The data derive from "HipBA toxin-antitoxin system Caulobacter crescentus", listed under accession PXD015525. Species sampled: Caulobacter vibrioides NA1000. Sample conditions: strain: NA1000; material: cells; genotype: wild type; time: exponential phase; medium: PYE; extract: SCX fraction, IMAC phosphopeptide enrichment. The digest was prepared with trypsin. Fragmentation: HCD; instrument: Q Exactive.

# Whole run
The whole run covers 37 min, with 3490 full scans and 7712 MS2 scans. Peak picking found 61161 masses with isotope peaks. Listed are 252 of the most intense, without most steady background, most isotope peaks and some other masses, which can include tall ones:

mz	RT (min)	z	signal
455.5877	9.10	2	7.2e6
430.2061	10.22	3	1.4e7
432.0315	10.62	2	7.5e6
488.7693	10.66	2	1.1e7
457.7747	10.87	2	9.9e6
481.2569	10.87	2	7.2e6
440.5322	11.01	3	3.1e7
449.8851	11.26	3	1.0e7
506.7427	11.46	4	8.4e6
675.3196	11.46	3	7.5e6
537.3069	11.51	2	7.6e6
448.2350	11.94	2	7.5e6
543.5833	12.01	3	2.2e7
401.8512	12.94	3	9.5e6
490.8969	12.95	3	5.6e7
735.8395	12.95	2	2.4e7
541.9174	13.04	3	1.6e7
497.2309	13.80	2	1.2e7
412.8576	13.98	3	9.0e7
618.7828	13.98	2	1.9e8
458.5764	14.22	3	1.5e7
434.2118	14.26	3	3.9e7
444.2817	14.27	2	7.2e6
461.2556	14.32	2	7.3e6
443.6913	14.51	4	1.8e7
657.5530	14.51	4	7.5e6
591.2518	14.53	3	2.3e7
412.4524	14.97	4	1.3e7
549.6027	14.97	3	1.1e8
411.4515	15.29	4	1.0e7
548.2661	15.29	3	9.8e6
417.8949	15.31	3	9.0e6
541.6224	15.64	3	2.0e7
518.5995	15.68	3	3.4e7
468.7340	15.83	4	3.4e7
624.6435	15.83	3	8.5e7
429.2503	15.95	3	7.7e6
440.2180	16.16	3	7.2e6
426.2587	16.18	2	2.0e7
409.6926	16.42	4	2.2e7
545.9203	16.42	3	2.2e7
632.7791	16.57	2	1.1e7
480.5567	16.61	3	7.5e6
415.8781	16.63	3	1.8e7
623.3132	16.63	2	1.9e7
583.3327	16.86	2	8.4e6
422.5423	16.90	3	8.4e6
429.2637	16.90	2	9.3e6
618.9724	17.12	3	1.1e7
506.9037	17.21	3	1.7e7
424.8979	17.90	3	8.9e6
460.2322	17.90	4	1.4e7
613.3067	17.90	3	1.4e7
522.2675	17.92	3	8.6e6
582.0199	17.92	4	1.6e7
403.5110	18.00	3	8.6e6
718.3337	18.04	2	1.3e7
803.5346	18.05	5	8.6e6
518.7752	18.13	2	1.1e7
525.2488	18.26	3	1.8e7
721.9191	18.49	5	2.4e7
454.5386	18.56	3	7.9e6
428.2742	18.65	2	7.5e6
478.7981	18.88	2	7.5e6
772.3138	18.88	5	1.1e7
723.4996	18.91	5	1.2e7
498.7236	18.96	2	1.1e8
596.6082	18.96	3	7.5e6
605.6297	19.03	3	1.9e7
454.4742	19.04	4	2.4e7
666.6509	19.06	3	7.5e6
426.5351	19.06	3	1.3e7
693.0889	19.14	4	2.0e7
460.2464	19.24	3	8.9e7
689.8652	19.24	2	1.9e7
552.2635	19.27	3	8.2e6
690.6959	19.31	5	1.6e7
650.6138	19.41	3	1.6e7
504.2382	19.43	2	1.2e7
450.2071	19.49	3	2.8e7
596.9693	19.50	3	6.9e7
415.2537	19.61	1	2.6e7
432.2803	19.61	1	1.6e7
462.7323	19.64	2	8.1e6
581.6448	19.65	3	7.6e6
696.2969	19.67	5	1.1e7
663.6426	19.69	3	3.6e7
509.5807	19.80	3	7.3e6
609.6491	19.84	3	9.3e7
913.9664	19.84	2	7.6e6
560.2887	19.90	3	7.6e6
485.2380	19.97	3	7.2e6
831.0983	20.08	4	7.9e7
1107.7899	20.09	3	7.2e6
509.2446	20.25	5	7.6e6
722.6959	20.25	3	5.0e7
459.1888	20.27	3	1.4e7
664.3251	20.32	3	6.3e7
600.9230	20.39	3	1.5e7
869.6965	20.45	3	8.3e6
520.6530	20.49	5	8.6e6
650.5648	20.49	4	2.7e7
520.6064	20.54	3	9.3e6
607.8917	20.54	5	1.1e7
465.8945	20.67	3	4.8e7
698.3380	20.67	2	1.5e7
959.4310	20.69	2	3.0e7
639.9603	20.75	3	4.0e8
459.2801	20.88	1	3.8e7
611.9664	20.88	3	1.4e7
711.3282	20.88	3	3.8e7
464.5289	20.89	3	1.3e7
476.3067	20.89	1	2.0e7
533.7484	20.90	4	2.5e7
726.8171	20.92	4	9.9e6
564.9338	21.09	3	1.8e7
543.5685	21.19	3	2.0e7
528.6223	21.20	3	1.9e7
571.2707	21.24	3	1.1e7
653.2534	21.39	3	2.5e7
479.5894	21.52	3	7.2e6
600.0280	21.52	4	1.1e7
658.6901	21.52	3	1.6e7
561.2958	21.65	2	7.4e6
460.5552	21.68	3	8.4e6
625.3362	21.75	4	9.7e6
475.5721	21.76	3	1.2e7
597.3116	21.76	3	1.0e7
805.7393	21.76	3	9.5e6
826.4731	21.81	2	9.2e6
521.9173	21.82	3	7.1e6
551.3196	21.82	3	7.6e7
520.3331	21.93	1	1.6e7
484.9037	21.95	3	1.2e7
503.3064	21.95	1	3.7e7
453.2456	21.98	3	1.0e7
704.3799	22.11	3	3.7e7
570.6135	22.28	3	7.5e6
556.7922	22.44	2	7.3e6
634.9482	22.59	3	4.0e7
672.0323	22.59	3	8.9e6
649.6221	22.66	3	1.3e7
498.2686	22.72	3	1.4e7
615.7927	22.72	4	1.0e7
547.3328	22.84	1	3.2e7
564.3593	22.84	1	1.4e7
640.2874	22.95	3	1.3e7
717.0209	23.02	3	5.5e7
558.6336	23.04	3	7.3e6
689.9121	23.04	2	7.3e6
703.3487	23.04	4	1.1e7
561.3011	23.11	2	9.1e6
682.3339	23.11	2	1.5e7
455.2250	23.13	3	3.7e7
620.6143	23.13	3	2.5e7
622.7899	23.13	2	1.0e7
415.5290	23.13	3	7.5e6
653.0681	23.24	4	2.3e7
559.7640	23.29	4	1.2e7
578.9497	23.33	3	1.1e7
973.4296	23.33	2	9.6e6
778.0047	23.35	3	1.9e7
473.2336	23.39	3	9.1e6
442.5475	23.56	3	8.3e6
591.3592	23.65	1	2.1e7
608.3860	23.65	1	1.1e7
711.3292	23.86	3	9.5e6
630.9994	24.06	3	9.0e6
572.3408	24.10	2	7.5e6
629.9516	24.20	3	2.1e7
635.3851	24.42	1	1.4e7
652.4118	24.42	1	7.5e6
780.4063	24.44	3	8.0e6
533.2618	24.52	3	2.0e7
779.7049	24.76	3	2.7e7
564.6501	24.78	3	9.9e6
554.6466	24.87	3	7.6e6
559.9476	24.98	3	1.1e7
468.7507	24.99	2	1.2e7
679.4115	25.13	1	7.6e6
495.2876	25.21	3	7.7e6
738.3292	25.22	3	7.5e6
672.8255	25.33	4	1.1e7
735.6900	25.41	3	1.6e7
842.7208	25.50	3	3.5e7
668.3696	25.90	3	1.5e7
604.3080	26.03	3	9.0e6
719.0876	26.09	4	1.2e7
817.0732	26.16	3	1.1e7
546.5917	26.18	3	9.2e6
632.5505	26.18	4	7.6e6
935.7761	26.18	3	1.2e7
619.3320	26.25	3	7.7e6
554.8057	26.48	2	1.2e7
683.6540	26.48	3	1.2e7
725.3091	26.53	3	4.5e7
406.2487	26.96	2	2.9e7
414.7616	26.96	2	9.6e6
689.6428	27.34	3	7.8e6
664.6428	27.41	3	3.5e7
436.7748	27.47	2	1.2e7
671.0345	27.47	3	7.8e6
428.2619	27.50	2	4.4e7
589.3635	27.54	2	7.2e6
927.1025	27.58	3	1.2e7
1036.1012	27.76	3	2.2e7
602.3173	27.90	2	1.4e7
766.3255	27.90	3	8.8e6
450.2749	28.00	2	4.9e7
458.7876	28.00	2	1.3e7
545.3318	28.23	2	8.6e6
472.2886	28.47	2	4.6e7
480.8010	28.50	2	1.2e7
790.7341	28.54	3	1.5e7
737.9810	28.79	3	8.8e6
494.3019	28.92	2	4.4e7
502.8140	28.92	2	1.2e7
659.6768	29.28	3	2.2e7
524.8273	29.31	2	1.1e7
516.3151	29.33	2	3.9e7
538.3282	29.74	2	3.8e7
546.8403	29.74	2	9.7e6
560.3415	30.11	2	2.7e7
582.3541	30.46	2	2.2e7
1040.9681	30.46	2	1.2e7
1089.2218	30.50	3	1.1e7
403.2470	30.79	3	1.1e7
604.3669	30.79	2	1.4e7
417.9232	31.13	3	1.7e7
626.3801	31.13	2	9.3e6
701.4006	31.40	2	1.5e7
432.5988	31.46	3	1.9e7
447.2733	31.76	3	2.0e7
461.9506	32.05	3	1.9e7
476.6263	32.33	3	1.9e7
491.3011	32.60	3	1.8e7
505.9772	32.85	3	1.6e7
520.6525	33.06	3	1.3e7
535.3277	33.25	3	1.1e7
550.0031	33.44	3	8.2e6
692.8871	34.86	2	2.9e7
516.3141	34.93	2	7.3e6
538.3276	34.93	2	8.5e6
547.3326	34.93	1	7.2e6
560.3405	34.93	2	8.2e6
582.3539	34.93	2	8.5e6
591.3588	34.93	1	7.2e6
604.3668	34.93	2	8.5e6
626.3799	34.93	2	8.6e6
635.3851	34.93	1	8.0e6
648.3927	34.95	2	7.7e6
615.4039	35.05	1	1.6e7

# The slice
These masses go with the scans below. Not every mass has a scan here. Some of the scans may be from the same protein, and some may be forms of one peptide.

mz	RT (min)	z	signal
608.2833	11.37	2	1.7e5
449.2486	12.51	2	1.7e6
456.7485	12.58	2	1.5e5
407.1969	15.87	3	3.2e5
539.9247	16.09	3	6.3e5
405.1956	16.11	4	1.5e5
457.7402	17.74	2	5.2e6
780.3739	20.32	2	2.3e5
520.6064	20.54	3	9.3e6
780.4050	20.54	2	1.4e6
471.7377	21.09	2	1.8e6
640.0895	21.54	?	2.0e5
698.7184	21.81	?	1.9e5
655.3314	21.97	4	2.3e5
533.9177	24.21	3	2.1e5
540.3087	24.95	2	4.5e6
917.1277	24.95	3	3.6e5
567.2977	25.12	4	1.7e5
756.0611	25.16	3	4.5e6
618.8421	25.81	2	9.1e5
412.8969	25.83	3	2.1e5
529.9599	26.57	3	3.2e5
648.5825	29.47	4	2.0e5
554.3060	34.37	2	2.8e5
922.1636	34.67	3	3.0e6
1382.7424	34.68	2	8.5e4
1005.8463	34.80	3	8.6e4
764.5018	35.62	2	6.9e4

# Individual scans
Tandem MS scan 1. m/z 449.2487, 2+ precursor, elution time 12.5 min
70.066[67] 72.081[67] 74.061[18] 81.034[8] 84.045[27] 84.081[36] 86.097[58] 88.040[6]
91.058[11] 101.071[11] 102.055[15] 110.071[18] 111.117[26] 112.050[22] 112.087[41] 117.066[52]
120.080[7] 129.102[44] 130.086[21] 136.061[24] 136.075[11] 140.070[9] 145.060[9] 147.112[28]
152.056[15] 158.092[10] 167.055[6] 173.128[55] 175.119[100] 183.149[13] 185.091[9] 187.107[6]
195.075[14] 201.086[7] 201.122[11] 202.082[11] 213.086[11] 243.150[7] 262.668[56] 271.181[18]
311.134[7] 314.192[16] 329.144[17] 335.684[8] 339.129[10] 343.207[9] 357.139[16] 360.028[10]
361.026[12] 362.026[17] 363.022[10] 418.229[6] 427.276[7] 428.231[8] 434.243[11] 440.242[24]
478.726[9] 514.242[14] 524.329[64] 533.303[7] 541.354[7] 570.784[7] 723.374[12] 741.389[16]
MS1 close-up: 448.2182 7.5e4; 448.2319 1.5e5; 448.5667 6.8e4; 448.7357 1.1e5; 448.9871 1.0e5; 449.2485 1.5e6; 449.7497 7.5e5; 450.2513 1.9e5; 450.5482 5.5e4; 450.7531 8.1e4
Peptide: (-17.03)-QTGSPIRR [likely, 80%]
Assigned peaks:
175.119,y1
541.354,y4
271.181,y4 2+
343.207,y6 2+
213.086,b2
357.139,b4
723.374,b7
158.092,y1-NH3
314.192,y2-NH3
427.276,y3-NH3
524.329,y4-NH3
262.668,y4-NH3 2+
195.075,b2-H2O
339.129,b4-H2O
84.045,a1
185.091,a2
329.144,a4
440.242,parent-H2O 2+
117.066,int(GS-CO)
145.060,int(GS)
70.066,immonium P
74.061,immonium T
86.097,immonium L/I
101.071,immonium Q
112.087,immonium R-NH3

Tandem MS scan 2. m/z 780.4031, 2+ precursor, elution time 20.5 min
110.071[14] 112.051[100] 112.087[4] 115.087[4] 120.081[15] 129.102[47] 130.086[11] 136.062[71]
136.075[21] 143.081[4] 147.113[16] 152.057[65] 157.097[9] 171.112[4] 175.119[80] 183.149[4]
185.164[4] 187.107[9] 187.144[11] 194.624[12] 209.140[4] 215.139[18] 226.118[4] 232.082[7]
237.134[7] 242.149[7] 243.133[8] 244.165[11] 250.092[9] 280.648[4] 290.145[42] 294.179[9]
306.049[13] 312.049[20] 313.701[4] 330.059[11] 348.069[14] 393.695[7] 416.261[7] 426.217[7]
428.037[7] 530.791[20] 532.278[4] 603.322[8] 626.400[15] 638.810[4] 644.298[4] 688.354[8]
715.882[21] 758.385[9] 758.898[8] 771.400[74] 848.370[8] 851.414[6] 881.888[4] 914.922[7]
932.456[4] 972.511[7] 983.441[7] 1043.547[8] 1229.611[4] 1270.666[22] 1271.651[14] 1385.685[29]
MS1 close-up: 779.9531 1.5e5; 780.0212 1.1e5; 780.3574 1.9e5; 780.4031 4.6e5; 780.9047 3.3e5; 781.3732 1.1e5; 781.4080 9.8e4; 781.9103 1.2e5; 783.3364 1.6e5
Peptide: ELAGEATVTRLEDR [confident, 99%]
Assigned peaks:
175.119,y1
290.145,y2
532.278,y4
530.791,y9 2+
715.882,y13 2+
243.133,b2
1270.666,b12
1385.685,b13
972.511,y8-NH3
1043.547,y9-NH3
1229.611,y11-NH3
215.139,a2
242.149,int(LAG)
112.087,immonium R-NH3

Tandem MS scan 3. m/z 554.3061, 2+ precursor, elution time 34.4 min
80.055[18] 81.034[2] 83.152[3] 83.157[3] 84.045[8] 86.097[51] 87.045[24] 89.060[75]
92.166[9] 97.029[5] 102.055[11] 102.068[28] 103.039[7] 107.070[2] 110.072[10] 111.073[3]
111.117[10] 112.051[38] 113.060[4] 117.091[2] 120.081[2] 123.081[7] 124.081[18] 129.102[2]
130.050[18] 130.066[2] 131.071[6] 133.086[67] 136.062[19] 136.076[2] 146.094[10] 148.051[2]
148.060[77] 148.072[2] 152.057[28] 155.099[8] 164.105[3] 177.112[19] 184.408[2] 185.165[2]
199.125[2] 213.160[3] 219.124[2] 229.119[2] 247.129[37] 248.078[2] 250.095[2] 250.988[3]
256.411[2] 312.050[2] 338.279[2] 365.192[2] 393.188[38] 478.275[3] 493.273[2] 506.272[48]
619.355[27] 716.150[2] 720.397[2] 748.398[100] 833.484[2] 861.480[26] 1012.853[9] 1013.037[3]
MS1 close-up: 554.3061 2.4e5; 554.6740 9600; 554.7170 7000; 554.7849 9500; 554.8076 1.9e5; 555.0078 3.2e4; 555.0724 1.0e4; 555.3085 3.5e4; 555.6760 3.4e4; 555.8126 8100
Peptide: (+27.99)-VQHLLEIVE [probable, 90%]
Assigned peaks:
148.060,y1
247.129,y2
393.188,b3
506.272,b4
619.355,b5
748.398,b6
861.480,b7
130.050,y1-H2O
229.119,y2-H2O
365.192,a3
478.275,a4
833.484,a7
185.165,int(IV-CO)
213.160,int(IV)
493.273,int(HLLE)
84.045,immonium E-H2O
86.097,immonium L/I
102.055,immonium E
110.072,immonium H

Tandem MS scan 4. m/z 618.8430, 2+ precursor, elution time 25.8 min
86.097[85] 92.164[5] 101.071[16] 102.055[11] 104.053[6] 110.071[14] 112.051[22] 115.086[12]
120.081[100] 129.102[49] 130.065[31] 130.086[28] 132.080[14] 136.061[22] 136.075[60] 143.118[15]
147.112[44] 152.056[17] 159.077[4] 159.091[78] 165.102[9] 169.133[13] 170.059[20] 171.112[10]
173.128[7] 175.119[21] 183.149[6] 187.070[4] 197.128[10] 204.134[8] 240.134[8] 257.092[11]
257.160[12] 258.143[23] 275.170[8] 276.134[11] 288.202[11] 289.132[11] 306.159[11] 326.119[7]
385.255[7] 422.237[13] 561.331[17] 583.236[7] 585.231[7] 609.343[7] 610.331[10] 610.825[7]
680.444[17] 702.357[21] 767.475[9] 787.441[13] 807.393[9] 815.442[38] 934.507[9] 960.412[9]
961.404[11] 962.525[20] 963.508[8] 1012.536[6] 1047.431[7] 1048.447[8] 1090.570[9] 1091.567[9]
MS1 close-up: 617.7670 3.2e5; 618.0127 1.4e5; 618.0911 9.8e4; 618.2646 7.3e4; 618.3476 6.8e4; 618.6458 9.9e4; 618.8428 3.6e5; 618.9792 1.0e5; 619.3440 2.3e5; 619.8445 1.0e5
Peptide: DRVLSMIFQK [confident, 98%]
Assigned peaks:
147.112,y1
275.170,y2
422.237,y3
561.331,y9 2+
702.357,b6
815.442,b7
1090.570,b9
129.102,y1-H2O
130.086,y1-NH3
257.160,y2-H2O
258.143,y2-NH3
787.441,a7
610.331,parent-NH3 2+
86.097,immonium L/I
101.071,immonium Q
104.053,immonium M
120.081,immonium F
1091.567,b9 iso1
Likely interfering peptide: IEDHLAQIYSPVVPLR (3+), giving y1 175.119, y2 288.202, y3 385.255, y6 680.444, y7 767.475, b7 807.393

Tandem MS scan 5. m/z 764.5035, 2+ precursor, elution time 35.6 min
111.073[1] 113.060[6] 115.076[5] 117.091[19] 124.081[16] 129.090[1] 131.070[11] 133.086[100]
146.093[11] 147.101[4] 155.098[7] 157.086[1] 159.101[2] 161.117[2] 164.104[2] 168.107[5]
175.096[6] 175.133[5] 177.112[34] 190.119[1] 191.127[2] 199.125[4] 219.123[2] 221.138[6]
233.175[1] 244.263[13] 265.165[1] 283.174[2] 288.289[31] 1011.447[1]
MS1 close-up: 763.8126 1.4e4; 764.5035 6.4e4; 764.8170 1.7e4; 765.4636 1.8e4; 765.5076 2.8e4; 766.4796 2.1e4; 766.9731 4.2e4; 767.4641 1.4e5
Peptide: not identified

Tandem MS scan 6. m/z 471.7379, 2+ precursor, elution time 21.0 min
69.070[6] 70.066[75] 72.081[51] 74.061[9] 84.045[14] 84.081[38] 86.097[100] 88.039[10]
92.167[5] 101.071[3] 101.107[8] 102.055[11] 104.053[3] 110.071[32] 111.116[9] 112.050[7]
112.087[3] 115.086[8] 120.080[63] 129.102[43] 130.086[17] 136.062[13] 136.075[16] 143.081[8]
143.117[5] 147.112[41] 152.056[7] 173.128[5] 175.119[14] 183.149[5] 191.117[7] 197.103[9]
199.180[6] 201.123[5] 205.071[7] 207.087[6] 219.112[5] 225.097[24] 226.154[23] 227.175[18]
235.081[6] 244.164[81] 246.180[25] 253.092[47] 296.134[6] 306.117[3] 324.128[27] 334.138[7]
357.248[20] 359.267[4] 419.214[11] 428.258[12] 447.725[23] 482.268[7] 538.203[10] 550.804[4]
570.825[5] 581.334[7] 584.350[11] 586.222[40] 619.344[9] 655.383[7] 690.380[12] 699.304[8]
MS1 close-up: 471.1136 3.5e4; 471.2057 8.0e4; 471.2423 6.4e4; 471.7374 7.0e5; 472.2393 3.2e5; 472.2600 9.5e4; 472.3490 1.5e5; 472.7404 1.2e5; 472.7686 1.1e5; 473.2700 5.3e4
Peptide: (+27.99)-SHAFDLPK [probable, 85%]
Assigned peaks:
147.112,y1
244.164,y2
357.248,y3
619.344,y5
690.380,y6
253.092,b2
324.128,b3
586.222,b5
699.304,b6
129.102,y1-H2O
130.086,y1-NH3
226.154,y2-H2O
235.081,b2-H2O
306.117,b3-H2O
88.039,a1
225.097,a2
296.134,a3
191.117,int(AF-CO)
219.112,int(AF)
334.138,int(AFD)
70.066,immonium P
84.081,immonium K-NH3
86.097,immonium L/I
101.107,immonium K
110.071,immonium H
120.080,immonium F

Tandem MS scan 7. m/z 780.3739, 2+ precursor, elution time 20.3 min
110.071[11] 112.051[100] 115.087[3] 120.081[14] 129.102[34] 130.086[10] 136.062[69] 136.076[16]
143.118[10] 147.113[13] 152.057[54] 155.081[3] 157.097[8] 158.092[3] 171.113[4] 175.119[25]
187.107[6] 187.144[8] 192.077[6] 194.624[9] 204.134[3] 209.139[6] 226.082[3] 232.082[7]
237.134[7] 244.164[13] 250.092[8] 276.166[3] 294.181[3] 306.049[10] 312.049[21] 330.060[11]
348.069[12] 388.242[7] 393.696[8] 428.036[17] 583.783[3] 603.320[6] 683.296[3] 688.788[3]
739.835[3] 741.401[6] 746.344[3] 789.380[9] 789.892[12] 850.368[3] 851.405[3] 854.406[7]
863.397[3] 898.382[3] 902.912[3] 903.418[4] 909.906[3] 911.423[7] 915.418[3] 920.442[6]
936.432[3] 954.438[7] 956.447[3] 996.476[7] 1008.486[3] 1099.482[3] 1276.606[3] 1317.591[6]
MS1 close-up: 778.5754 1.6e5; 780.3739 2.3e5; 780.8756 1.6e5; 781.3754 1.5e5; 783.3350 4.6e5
Peptide: unidentified

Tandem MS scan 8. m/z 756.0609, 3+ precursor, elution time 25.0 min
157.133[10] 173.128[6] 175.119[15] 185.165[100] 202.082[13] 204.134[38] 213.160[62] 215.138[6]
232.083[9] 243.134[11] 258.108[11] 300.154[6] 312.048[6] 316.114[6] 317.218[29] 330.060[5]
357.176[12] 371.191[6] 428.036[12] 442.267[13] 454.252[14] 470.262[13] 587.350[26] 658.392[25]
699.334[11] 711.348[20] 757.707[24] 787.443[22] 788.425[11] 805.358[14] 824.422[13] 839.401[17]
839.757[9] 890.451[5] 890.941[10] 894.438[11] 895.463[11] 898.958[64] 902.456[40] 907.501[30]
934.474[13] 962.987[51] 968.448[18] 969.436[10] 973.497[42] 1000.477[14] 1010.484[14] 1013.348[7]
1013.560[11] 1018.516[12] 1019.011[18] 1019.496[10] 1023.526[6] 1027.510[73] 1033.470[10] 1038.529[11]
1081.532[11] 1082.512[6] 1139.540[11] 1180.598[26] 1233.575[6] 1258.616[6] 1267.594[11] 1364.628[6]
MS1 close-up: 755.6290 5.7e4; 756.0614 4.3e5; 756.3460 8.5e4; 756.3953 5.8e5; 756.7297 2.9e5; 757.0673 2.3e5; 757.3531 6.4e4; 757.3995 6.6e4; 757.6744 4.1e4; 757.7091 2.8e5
Peptide: VLEGAPAREGAEIADEAGNVIGK [confident, 99%]
Assigned peaks:
204.134,y2
317.218,y3
587.350,y6
658.392,y7
902.456,y9
973.497,y10
898.958,y18 2+
934.474,y19 2+
962.987,y20 2+
1027.510,y21 2+
213.160,b2
470.262,b5
1180.598,b12
890.451,y18-NH3 2+
1018.516,y21-H2O 2+
185.165,a2
442.267,a5
215.138,int(LE-CO)
243.134,int(LE)
258.108,int(EGA)
300.154,int(LEG)
316.114,int(ADE)
371.191,int(LEGA)
1019.011,y21-H2O 2+ iso1

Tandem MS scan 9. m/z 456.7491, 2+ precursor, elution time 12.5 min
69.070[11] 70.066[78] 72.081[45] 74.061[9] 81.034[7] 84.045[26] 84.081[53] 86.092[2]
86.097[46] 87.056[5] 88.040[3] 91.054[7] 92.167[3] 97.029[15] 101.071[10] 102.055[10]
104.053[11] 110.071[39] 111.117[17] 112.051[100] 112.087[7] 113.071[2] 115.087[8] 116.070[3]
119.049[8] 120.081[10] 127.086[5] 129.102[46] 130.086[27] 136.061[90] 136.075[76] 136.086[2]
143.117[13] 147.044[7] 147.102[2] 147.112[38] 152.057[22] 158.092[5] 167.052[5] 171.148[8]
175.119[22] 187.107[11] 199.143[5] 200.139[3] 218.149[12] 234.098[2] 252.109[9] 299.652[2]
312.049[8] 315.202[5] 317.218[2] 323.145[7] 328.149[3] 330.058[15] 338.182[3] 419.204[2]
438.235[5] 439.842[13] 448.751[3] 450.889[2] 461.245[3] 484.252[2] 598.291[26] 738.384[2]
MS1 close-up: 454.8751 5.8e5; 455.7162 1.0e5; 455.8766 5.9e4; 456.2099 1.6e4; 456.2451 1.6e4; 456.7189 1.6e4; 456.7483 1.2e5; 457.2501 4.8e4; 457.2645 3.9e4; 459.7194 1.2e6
Peptide: (+27.99)-IRGENPAK [possible, 45%]
Assigned peaks:
147.112,y1
218.149,y2
315.202,y3
484.252,b4
598.291,b5
299.652,b5 2+
129.102,y1-H2O
130.086,y1-NH3
200.139,y2-H2O
338.182,b3-NH3
70.066,immonium P
84.045,immonium E-H2O
84.081,immonium K-NH3
86.097,immonium L/I
87.056,immonium N
102.055,immonium E
112.087,immonium R-NH3

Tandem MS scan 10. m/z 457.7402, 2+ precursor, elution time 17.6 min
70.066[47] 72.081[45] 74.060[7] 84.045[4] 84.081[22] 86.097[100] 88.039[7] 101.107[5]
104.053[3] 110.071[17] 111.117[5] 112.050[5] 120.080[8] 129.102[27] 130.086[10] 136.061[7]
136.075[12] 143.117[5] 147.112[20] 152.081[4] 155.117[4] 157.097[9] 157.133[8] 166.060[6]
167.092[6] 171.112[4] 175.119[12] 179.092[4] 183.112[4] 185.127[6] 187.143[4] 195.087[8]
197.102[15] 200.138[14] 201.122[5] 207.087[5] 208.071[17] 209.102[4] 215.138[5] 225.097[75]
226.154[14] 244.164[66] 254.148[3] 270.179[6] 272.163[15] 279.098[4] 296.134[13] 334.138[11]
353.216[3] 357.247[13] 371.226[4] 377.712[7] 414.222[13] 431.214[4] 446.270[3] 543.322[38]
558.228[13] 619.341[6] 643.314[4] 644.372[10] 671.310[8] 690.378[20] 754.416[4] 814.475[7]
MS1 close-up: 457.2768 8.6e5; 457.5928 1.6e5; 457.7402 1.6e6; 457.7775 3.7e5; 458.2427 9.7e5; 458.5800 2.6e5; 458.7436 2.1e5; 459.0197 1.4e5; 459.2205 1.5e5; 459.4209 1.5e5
Against scan 6, the neutral mass is about 28.00 Da lighter. The peaks in common include that scan's y1, y2, y3, y5 and y6. Shifted by that mass: that scan's b2 to 225.097, b3 to 296.134, b5 to 558.228, b6 to 671.310.
Peptide: SHAFDLPK [confident, 99%]
Assigned peaks:
147.112,y1
244.164,y2
357.247,y3
619.341,y5
690.378,y6
414.222,y7 2+
225.097,b2
296.134,b3
558.228,b5
671.310,b6
129.102,y1-H2O
130.086,y1-NH3
226.154,y2-H2O
207.087,b2-H2O
197.102,a2
643.314,a6
209.102,int(HA)
334.138,int(AFD)
70.066,immonium P
84.081,immonium K-NH3
86.097,immonium L/I
88.039,immonium D
101.107,immonium K
110.071,immonium H
120.080,immonium F
Likely interfering peptide: VGLTPTAVR (2+), giving b2 157.097, y1 175.119, b3 270.179, b4 371.226, y4 446.270, y5 543.322, y6 644.372, y8 814.475

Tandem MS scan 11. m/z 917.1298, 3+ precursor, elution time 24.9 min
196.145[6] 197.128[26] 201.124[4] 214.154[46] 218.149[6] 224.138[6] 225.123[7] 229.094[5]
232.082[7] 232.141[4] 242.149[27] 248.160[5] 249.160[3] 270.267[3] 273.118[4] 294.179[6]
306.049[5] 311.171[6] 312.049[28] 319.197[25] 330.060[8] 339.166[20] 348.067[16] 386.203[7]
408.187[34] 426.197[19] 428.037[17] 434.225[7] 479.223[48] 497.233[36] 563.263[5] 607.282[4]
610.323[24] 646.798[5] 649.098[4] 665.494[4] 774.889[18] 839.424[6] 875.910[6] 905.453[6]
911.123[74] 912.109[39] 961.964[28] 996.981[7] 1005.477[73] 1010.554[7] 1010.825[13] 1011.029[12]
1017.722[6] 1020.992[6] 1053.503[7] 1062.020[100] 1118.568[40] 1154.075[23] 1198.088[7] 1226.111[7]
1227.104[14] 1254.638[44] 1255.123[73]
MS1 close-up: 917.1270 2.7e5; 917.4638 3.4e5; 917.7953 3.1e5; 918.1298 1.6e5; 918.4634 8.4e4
Peptide: QLGGSAIISTASDMQLGRGETIEDTAK [confident, 99%]
Assigned peaks:
218.149,y2
319.197,y3
434.225,y4
563.263,y5
774.889,y14 2+
875.910,y16 2+
961.964,y18 2+
1005.477,y19 2+
1062.020,y20 2+
1118.568,y21 2+
1154.075,y22 2+
1226.111,y24 2+
1254.638,y25 2+
242.149,b2
201.124,y2-NH3
996.981,y19-NH3 2+
1053.503,y20-NH3 2+
224.138,b2-H2O
225.123,b2-NH3
339.166,b4-NH3
426.197,b5-NH3
497.233,b6-NH3
610.323,b7-NH3
214.154,a2
911.123,parent-H2O 3+
273.118,int(GGSA)

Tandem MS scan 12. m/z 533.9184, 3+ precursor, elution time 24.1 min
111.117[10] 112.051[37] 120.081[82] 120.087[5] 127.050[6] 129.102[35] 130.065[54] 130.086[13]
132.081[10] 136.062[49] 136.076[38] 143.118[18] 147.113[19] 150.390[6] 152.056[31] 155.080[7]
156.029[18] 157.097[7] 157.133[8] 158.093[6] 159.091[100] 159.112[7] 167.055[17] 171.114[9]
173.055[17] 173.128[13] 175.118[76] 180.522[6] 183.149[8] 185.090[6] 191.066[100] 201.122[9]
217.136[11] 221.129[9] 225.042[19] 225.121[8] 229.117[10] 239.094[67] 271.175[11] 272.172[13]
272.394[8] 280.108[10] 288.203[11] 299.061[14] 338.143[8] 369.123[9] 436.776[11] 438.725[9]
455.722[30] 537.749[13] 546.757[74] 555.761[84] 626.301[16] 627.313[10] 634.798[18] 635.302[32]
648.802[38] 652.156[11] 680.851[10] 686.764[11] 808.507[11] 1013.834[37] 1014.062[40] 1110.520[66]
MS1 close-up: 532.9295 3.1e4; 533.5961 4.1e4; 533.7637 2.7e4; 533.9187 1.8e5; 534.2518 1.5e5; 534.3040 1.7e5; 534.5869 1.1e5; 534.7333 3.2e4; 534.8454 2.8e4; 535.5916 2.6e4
Peptide: EAHTREGLTDWIDG [likely, 70%]
Assigned peaks:
191.066,y2
338.143,b3
1110.520,b10
555.761,b10 2+
648.802,b11 2+
173.055,y2-H2O
546.757,b10-H2O 2+
159.091,immonium W

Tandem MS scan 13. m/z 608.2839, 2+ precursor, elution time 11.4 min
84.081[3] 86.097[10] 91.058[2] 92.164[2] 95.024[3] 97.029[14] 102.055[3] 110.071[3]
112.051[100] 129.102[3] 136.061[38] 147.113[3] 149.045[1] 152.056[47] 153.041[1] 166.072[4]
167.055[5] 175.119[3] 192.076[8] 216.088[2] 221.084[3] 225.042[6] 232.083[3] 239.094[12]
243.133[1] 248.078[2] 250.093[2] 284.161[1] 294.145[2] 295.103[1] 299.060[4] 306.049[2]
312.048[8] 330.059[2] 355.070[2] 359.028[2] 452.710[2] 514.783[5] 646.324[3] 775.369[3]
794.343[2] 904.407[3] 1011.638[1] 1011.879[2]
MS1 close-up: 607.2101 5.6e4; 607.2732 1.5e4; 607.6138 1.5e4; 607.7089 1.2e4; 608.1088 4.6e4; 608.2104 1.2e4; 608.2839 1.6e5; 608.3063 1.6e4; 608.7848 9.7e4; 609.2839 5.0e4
Peptide: (-17.03)-QSIEENNRDK [probable, 90%]
Assigned peaks:
147.113,y1
646.324,y5
775.369,y6
904.407,y7
452.710,y7 2+
129.102,y1-H2O
294.145,b3-H2O
284.161,a3
84.081,immonium K-NH3
86.097,immonium L/I
102.055,immonium E

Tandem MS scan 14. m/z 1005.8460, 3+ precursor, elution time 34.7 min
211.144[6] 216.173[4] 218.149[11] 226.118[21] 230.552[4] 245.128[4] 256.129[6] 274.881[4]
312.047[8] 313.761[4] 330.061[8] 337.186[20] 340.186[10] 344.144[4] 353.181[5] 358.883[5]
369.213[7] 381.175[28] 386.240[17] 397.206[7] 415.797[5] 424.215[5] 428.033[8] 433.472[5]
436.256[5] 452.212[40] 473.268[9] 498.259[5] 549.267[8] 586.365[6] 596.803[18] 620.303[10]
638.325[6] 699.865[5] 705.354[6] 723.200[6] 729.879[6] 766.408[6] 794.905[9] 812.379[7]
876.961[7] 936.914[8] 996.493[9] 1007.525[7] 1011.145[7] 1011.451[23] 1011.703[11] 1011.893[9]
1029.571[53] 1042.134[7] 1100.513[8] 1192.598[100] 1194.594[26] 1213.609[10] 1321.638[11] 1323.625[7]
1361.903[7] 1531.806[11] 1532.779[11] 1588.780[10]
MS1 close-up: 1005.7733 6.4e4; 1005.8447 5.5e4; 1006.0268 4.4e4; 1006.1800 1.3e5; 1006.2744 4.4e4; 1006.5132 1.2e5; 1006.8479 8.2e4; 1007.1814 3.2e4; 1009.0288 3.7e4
Peptide: FAPQPIMEDALLTGPLEPTNEWYAIAK [probable, 90%]
Assigned peaks:
218.149,y2
1192.598,y10
596.803,y10 2+
1321.638,y11
1531.806,y13
766.408,y13 2+
1588.780,y14
794.905,y14 2+
1100.513,b10
1213.609,b11
1011.451,b9-H2O
256.129,int(TGP)
340.186,int(PLE)
369.213,int(LTGP)
397.206,int(GPLE)
436.256,int(PQPI)

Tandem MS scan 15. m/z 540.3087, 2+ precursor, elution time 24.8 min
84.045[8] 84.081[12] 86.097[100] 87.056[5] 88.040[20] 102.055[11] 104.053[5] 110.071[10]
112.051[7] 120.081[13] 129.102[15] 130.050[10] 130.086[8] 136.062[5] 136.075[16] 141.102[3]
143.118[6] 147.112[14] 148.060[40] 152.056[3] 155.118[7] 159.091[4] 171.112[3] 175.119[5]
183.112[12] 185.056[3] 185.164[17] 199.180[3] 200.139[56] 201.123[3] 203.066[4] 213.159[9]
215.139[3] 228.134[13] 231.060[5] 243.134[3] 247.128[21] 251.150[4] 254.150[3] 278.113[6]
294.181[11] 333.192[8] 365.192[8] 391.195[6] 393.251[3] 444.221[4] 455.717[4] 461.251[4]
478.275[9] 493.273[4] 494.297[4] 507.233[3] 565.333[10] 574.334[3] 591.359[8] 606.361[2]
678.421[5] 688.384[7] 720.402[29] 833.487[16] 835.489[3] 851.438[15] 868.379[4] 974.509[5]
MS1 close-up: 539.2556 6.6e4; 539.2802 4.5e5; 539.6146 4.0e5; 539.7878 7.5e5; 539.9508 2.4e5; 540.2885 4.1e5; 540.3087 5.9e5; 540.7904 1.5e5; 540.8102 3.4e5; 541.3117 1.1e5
Relative to scan 3, the neutral mass is about 27.99 Da lighter. Shared peaks include that scan's y1 and y2. Moved by the same mass: that scan's b3 to 365.192, b4 to 478.275, b5 to 591.359, b6 to 720.402, b7 to 833.487.
Peptide: VQHLLEIVE [confident, 99%]
Assigned peaks:
148.060,y1
247.128,y2
228.134,b2
365.192,b3
478.275,b4
591.359,b5
720.402,b6
833.487,b7
130.050,y1-H2O
461.251,b4-NH3
574.334,b5-NH3
200.139,a2
185.164,int(IV-CO)
213.159,int(IV)
215.139,int(LE-CO)
243.134,int(LE)
251.150,int(HL)
493.273,int(HLLE)
84.045,immonium E-H2O
86.097,immonium L/I
102.055,immonium E
110.071,immonium H
Likely interfering peptide: DDAHKEELLATVFK (3+), giving y1 147.112, b2 231.060, y2 294.181, y3 393.251, y4 494.297, y5 565.333, y6 678.421

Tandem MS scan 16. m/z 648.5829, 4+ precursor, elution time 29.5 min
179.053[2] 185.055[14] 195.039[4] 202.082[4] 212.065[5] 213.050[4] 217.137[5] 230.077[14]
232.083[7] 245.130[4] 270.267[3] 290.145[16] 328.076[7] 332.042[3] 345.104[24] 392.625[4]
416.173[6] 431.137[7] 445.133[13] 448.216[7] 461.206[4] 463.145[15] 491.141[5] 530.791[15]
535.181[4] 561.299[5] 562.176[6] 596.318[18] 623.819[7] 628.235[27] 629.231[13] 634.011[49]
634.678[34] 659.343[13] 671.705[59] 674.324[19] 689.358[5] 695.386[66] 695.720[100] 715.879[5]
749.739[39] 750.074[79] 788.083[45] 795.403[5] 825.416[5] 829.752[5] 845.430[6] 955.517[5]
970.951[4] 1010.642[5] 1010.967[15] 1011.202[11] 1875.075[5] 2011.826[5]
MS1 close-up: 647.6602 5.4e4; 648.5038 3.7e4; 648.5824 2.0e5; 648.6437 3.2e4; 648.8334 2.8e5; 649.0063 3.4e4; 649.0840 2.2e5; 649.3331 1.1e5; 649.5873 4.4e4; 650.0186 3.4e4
Relative to scan 2, the neutral mass is about 1031.51 Da heavier. Recurring here: that scan's y2, y9 2+ and y13 2+.
Peptide: DNDYAIIARELAGEATVTRLEDR [confident, 99%]
Assigned peaks:
290.145,y2
530.791,y9 2+
623.819,y11 2+
659.343,y12 2+
715.879,y13 2+
596.318,y16 3+
634.011,y17 3+
671.705,y18 3+
695.386,y19 3+
749.739,y20 3+
788.083,y21 3+
230.077,b2
345.104,b3
212.065,b2-H2O
213.050,b2-NH3
328.076,b3-NH3
491.141,b4-NH3
562.176,b5-NH3
202.082,a2
695.720,y19 3+ iso1
750.074,y20 3+ iso1

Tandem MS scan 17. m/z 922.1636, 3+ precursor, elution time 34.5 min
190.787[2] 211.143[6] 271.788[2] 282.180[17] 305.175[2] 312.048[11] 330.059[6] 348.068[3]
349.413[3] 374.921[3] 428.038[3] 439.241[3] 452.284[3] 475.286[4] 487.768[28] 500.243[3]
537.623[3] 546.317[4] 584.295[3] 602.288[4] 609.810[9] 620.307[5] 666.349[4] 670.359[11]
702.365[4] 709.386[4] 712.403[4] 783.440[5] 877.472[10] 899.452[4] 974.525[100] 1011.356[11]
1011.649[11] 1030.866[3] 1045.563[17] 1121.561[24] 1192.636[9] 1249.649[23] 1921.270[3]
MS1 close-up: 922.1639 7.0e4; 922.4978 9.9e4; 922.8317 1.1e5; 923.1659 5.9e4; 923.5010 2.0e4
Peptide: VTSGGFAPSLGFPIAIGFAPPAYAAVGTK [probable, 90%]
Assigned peaks:
475.286,y5
546.317,y6
709.386,y7
877.472,y9
439.241,y9 2+
974.525,y10
487.768,y10 2+
1045.563,y11
1192.636,y12
1249.649,y13
620.307,b7
1121.561,b12
602.288,b7-H2O
899.452,b10-H2O
211.143,int(PI)
282.180,int(PIA)
452.284,int(PIAIG)

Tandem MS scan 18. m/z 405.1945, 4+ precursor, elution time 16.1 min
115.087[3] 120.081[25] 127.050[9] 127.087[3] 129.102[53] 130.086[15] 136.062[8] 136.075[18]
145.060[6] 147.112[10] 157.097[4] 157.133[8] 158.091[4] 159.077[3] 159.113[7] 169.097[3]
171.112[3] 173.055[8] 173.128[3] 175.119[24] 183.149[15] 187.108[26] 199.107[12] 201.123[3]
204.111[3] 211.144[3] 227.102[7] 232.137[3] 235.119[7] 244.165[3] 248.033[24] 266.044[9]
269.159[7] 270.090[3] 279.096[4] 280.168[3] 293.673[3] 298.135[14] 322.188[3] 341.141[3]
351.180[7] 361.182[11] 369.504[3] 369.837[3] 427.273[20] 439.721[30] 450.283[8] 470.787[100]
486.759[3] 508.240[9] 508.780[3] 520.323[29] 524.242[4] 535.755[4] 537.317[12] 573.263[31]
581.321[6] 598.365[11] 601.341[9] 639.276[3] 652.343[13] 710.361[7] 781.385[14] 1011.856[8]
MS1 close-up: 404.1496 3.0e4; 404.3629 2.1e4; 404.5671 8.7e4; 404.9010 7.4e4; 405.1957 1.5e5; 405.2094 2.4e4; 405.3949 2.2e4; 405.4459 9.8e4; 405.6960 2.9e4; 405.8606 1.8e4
Peptide: TKYDMTPEDYRAK [confident, 99%]
Assigned peaks:
147.112,y1
537.317,y4
269.159,y4 2+
652.343,y5
781.385,y6
439.721,y7 2+
508.240,b4
639.276,b5
129.102,y1-H2O
130.086,y1-NH3
201.123,y2-NH3
136.075,immonium Y

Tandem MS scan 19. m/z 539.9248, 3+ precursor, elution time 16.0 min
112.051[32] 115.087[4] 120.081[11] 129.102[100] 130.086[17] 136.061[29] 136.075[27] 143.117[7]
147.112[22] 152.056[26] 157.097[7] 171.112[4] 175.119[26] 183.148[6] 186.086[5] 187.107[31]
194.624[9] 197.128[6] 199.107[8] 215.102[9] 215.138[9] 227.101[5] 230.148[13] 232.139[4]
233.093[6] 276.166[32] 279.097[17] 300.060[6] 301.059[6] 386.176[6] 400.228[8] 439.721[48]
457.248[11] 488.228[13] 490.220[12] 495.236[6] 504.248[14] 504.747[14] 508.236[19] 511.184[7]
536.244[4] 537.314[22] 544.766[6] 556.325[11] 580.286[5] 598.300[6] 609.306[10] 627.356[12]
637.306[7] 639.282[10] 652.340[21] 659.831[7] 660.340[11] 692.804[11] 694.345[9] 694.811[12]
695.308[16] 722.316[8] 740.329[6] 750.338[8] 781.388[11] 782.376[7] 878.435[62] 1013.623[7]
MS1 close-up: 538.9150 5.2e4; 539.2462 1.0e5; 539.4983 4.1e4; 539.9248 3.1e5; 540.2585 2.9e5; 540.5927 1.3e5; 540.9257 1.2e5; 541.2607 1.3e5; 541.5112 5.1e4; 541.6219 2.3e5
Same neutral mass as scan 18, at another charge and at about the same time. The peaks in common include scan 18's b4, b5, y1, y4, y5, y6 and y7 2+.
Peptide: TKYDMTPEDYRAK [confident, 99%]
Assigned peaks:
147.112,y1
537.314,y4
652.340,y5
781.388,y6
878.435,y7
439.721,y7 2+
694.811,y11 2+
230.148,b2
508.236,b4
639.282,b5
740.329,b6
129.102,y1-H2O
130.086,y1-NH3
750.338,y12-NH3 2+
722.316,b6-H2O
511.184,int(YDMT)
136.075,immonium Y
695.308,y11 2+ iso1

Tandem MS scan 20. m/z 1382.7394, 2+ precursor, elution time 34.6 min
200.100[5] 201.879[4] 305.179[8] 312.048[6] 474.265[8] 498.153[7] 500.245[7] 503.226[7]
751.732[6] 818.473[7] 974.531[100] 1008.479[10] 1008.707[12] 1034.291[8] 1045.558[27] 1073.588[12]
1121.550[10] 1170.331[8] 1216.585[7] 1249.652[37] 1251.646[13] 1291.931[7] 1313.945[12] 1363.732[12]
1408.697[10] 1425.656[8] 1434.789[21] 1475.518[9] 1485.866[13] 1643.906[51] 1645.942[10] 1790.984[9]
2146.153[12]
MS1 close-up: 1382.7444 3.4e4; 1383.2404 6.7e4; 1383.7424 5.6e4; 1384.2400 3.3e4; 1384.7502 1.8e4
Same neutral mass as scan 17, in a different charge state and at about the same time. Recurring here: scan 17's b12, y10, y11 and y13.
Peptide: VTSGGFAPSLGFPIAIGFAPPAYAAVGTK [possible, 60%]
Assigned peaks:
305.179,y3
974.531,y10
1045.558,y11
1249.652,y13
1643.906,y17
1790.984,y18
1121.550,b12
500.245,int(PPAYA)

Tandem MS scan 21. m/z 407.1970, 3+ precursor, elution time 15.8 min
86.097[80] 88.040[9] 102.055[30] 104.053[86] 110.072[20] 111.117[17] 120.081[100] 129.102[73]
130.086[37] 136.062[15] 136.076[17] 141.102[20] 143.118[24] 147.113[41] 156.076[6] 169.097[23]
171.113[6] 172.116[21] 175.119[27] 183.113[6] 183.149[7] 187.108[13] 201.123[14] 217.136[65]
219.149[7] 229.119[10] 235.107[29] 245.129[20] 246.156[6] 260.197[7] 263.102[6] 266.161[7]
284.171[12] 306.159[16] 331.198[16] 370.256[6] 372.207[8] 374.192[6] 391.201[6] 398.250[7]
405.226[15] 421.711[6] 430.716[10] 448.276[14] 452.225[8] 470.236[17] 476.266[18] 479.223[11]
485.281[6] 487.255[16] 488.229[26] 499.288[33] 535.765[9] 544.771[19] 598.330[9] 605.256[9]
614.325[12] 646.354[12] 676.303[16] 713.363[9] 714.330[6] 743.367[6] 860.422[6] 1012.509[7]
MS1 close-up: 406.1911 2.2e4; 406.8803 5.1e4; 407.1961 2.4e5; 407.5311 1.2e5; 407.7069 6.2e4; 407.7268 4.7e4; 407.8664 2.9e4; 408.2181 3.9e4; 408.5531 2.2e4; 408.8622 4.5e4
Peptide: MLDFDKGEHK [confident, 99%]
Assigned peaks:
147.113,y1
284.171,y2
470.236,y4
598.330,y5
713.363,y6
860.422,y7
430.716,y7 2+
488.229,y8 2+
544.771,y9 2+
245.129,b2
129.102,y1-H2O
130.086,y1-NH3
266.161,y2-H2O
452.225,y4-H2O
421.711,y7-H2O 2+
479.223,y8-H2O 2+
535.765,y9-H2O 2+
217.136,a2
201.123,int(LD-CO)
229.119,int(LD)
235.107,int(DF-CO)
263.102,int(DF)
86.097,immonium L/I
88.040,immonium D
102.055,immonium E
104.053,immonium M
110.072,immonium H
120.081,immonium F

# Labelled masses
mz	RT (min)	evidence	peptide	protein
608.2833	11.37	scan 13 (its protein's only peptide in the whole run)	(-17.03)-QSIEENNRDK	rsaFa (rests on one peptide)
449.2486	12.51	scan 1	(-17.03)-QTGSPIRR (uncertain)	rpmD, if the peptide is right
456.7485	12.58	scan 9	(+27.99)-IRGENPAK (only a guess)	gcvT, if the peptide is right
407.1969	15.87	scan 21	MLDFDKGEHK	Glutathione S-transferase (A0A0H3C8D0)
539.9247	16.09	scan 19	TKYDMTPEDYRAK	mucR2
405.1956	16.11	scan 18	TKYDMTPEDYRAK	mucR2
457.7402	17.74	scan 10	SHAFDLPK	rplD
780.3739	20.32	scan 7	unassigned	-
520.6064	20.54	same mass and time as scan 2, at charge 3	ELAGEATVTRLEDR	gcvT
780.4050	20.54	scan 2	ELAGEATVTRLEDR	gcvT
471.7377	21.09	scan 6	(+27.99)-SHAFDLPK	rplD
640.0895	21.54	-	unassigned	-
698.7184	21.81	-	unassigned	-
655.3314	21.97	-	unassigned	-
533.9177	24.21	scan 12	EAHTREGLTDWIDG (uncertain)	Glutathione S-transferase (A0A0H3C8D0), if the peptide is right
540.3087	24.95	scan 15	VQHLLEIVE	rpmD
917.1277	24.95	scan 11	QLGGSAIISTASDMQLGRGETIEDTAK	argF
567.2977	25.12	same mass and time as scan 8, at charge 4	VLEGAPAREGAEIADEAGNVIGK	gcvT
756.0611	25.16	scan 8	VLEGAPAREGAEIADEAGNVIGK	gcvT
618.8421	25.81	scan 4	DRVLSMIFQK	argF
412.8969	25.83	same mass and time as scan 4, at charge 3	DRVLSMIFQK	argF
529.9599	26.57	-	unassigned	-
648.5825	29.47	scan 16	DNDYAIIARELAGEATVTRLEDR	gcvT
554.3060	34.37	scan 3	(+27.99)-VQHLLEIVE	rpmD
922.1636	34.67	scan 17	VTSGGFAPSLGFPIAIGFAPPAYAAVGTK	gcvT
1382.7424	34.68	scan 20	VTSGGFAPSLGFPIAIGFAPPAYAAVGTK (uncertain)	gcvT, if the peptide is right
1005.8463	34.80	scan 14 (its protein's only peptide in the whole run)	FAPQPIMEDALLTGPLEPTNEWYAIAK	fcl (rests on one peptide)
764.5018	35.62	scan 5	unassigned	-

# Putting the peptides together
- Scans 2, 8, 16 and 17: 4 peptides of aminomethyltransferase (gcvT, A0A0H3CD57). These scans cover residues 128-150 and 296-347 of its 375 residues. Scans 9 and 20 may belong here too.
- Scans 4 and 11: 2 peptides of Ornithine carbamoyltransferase (argF, Q9A653). These scans cover residues 48-57 and 72-98 of its 311 residues.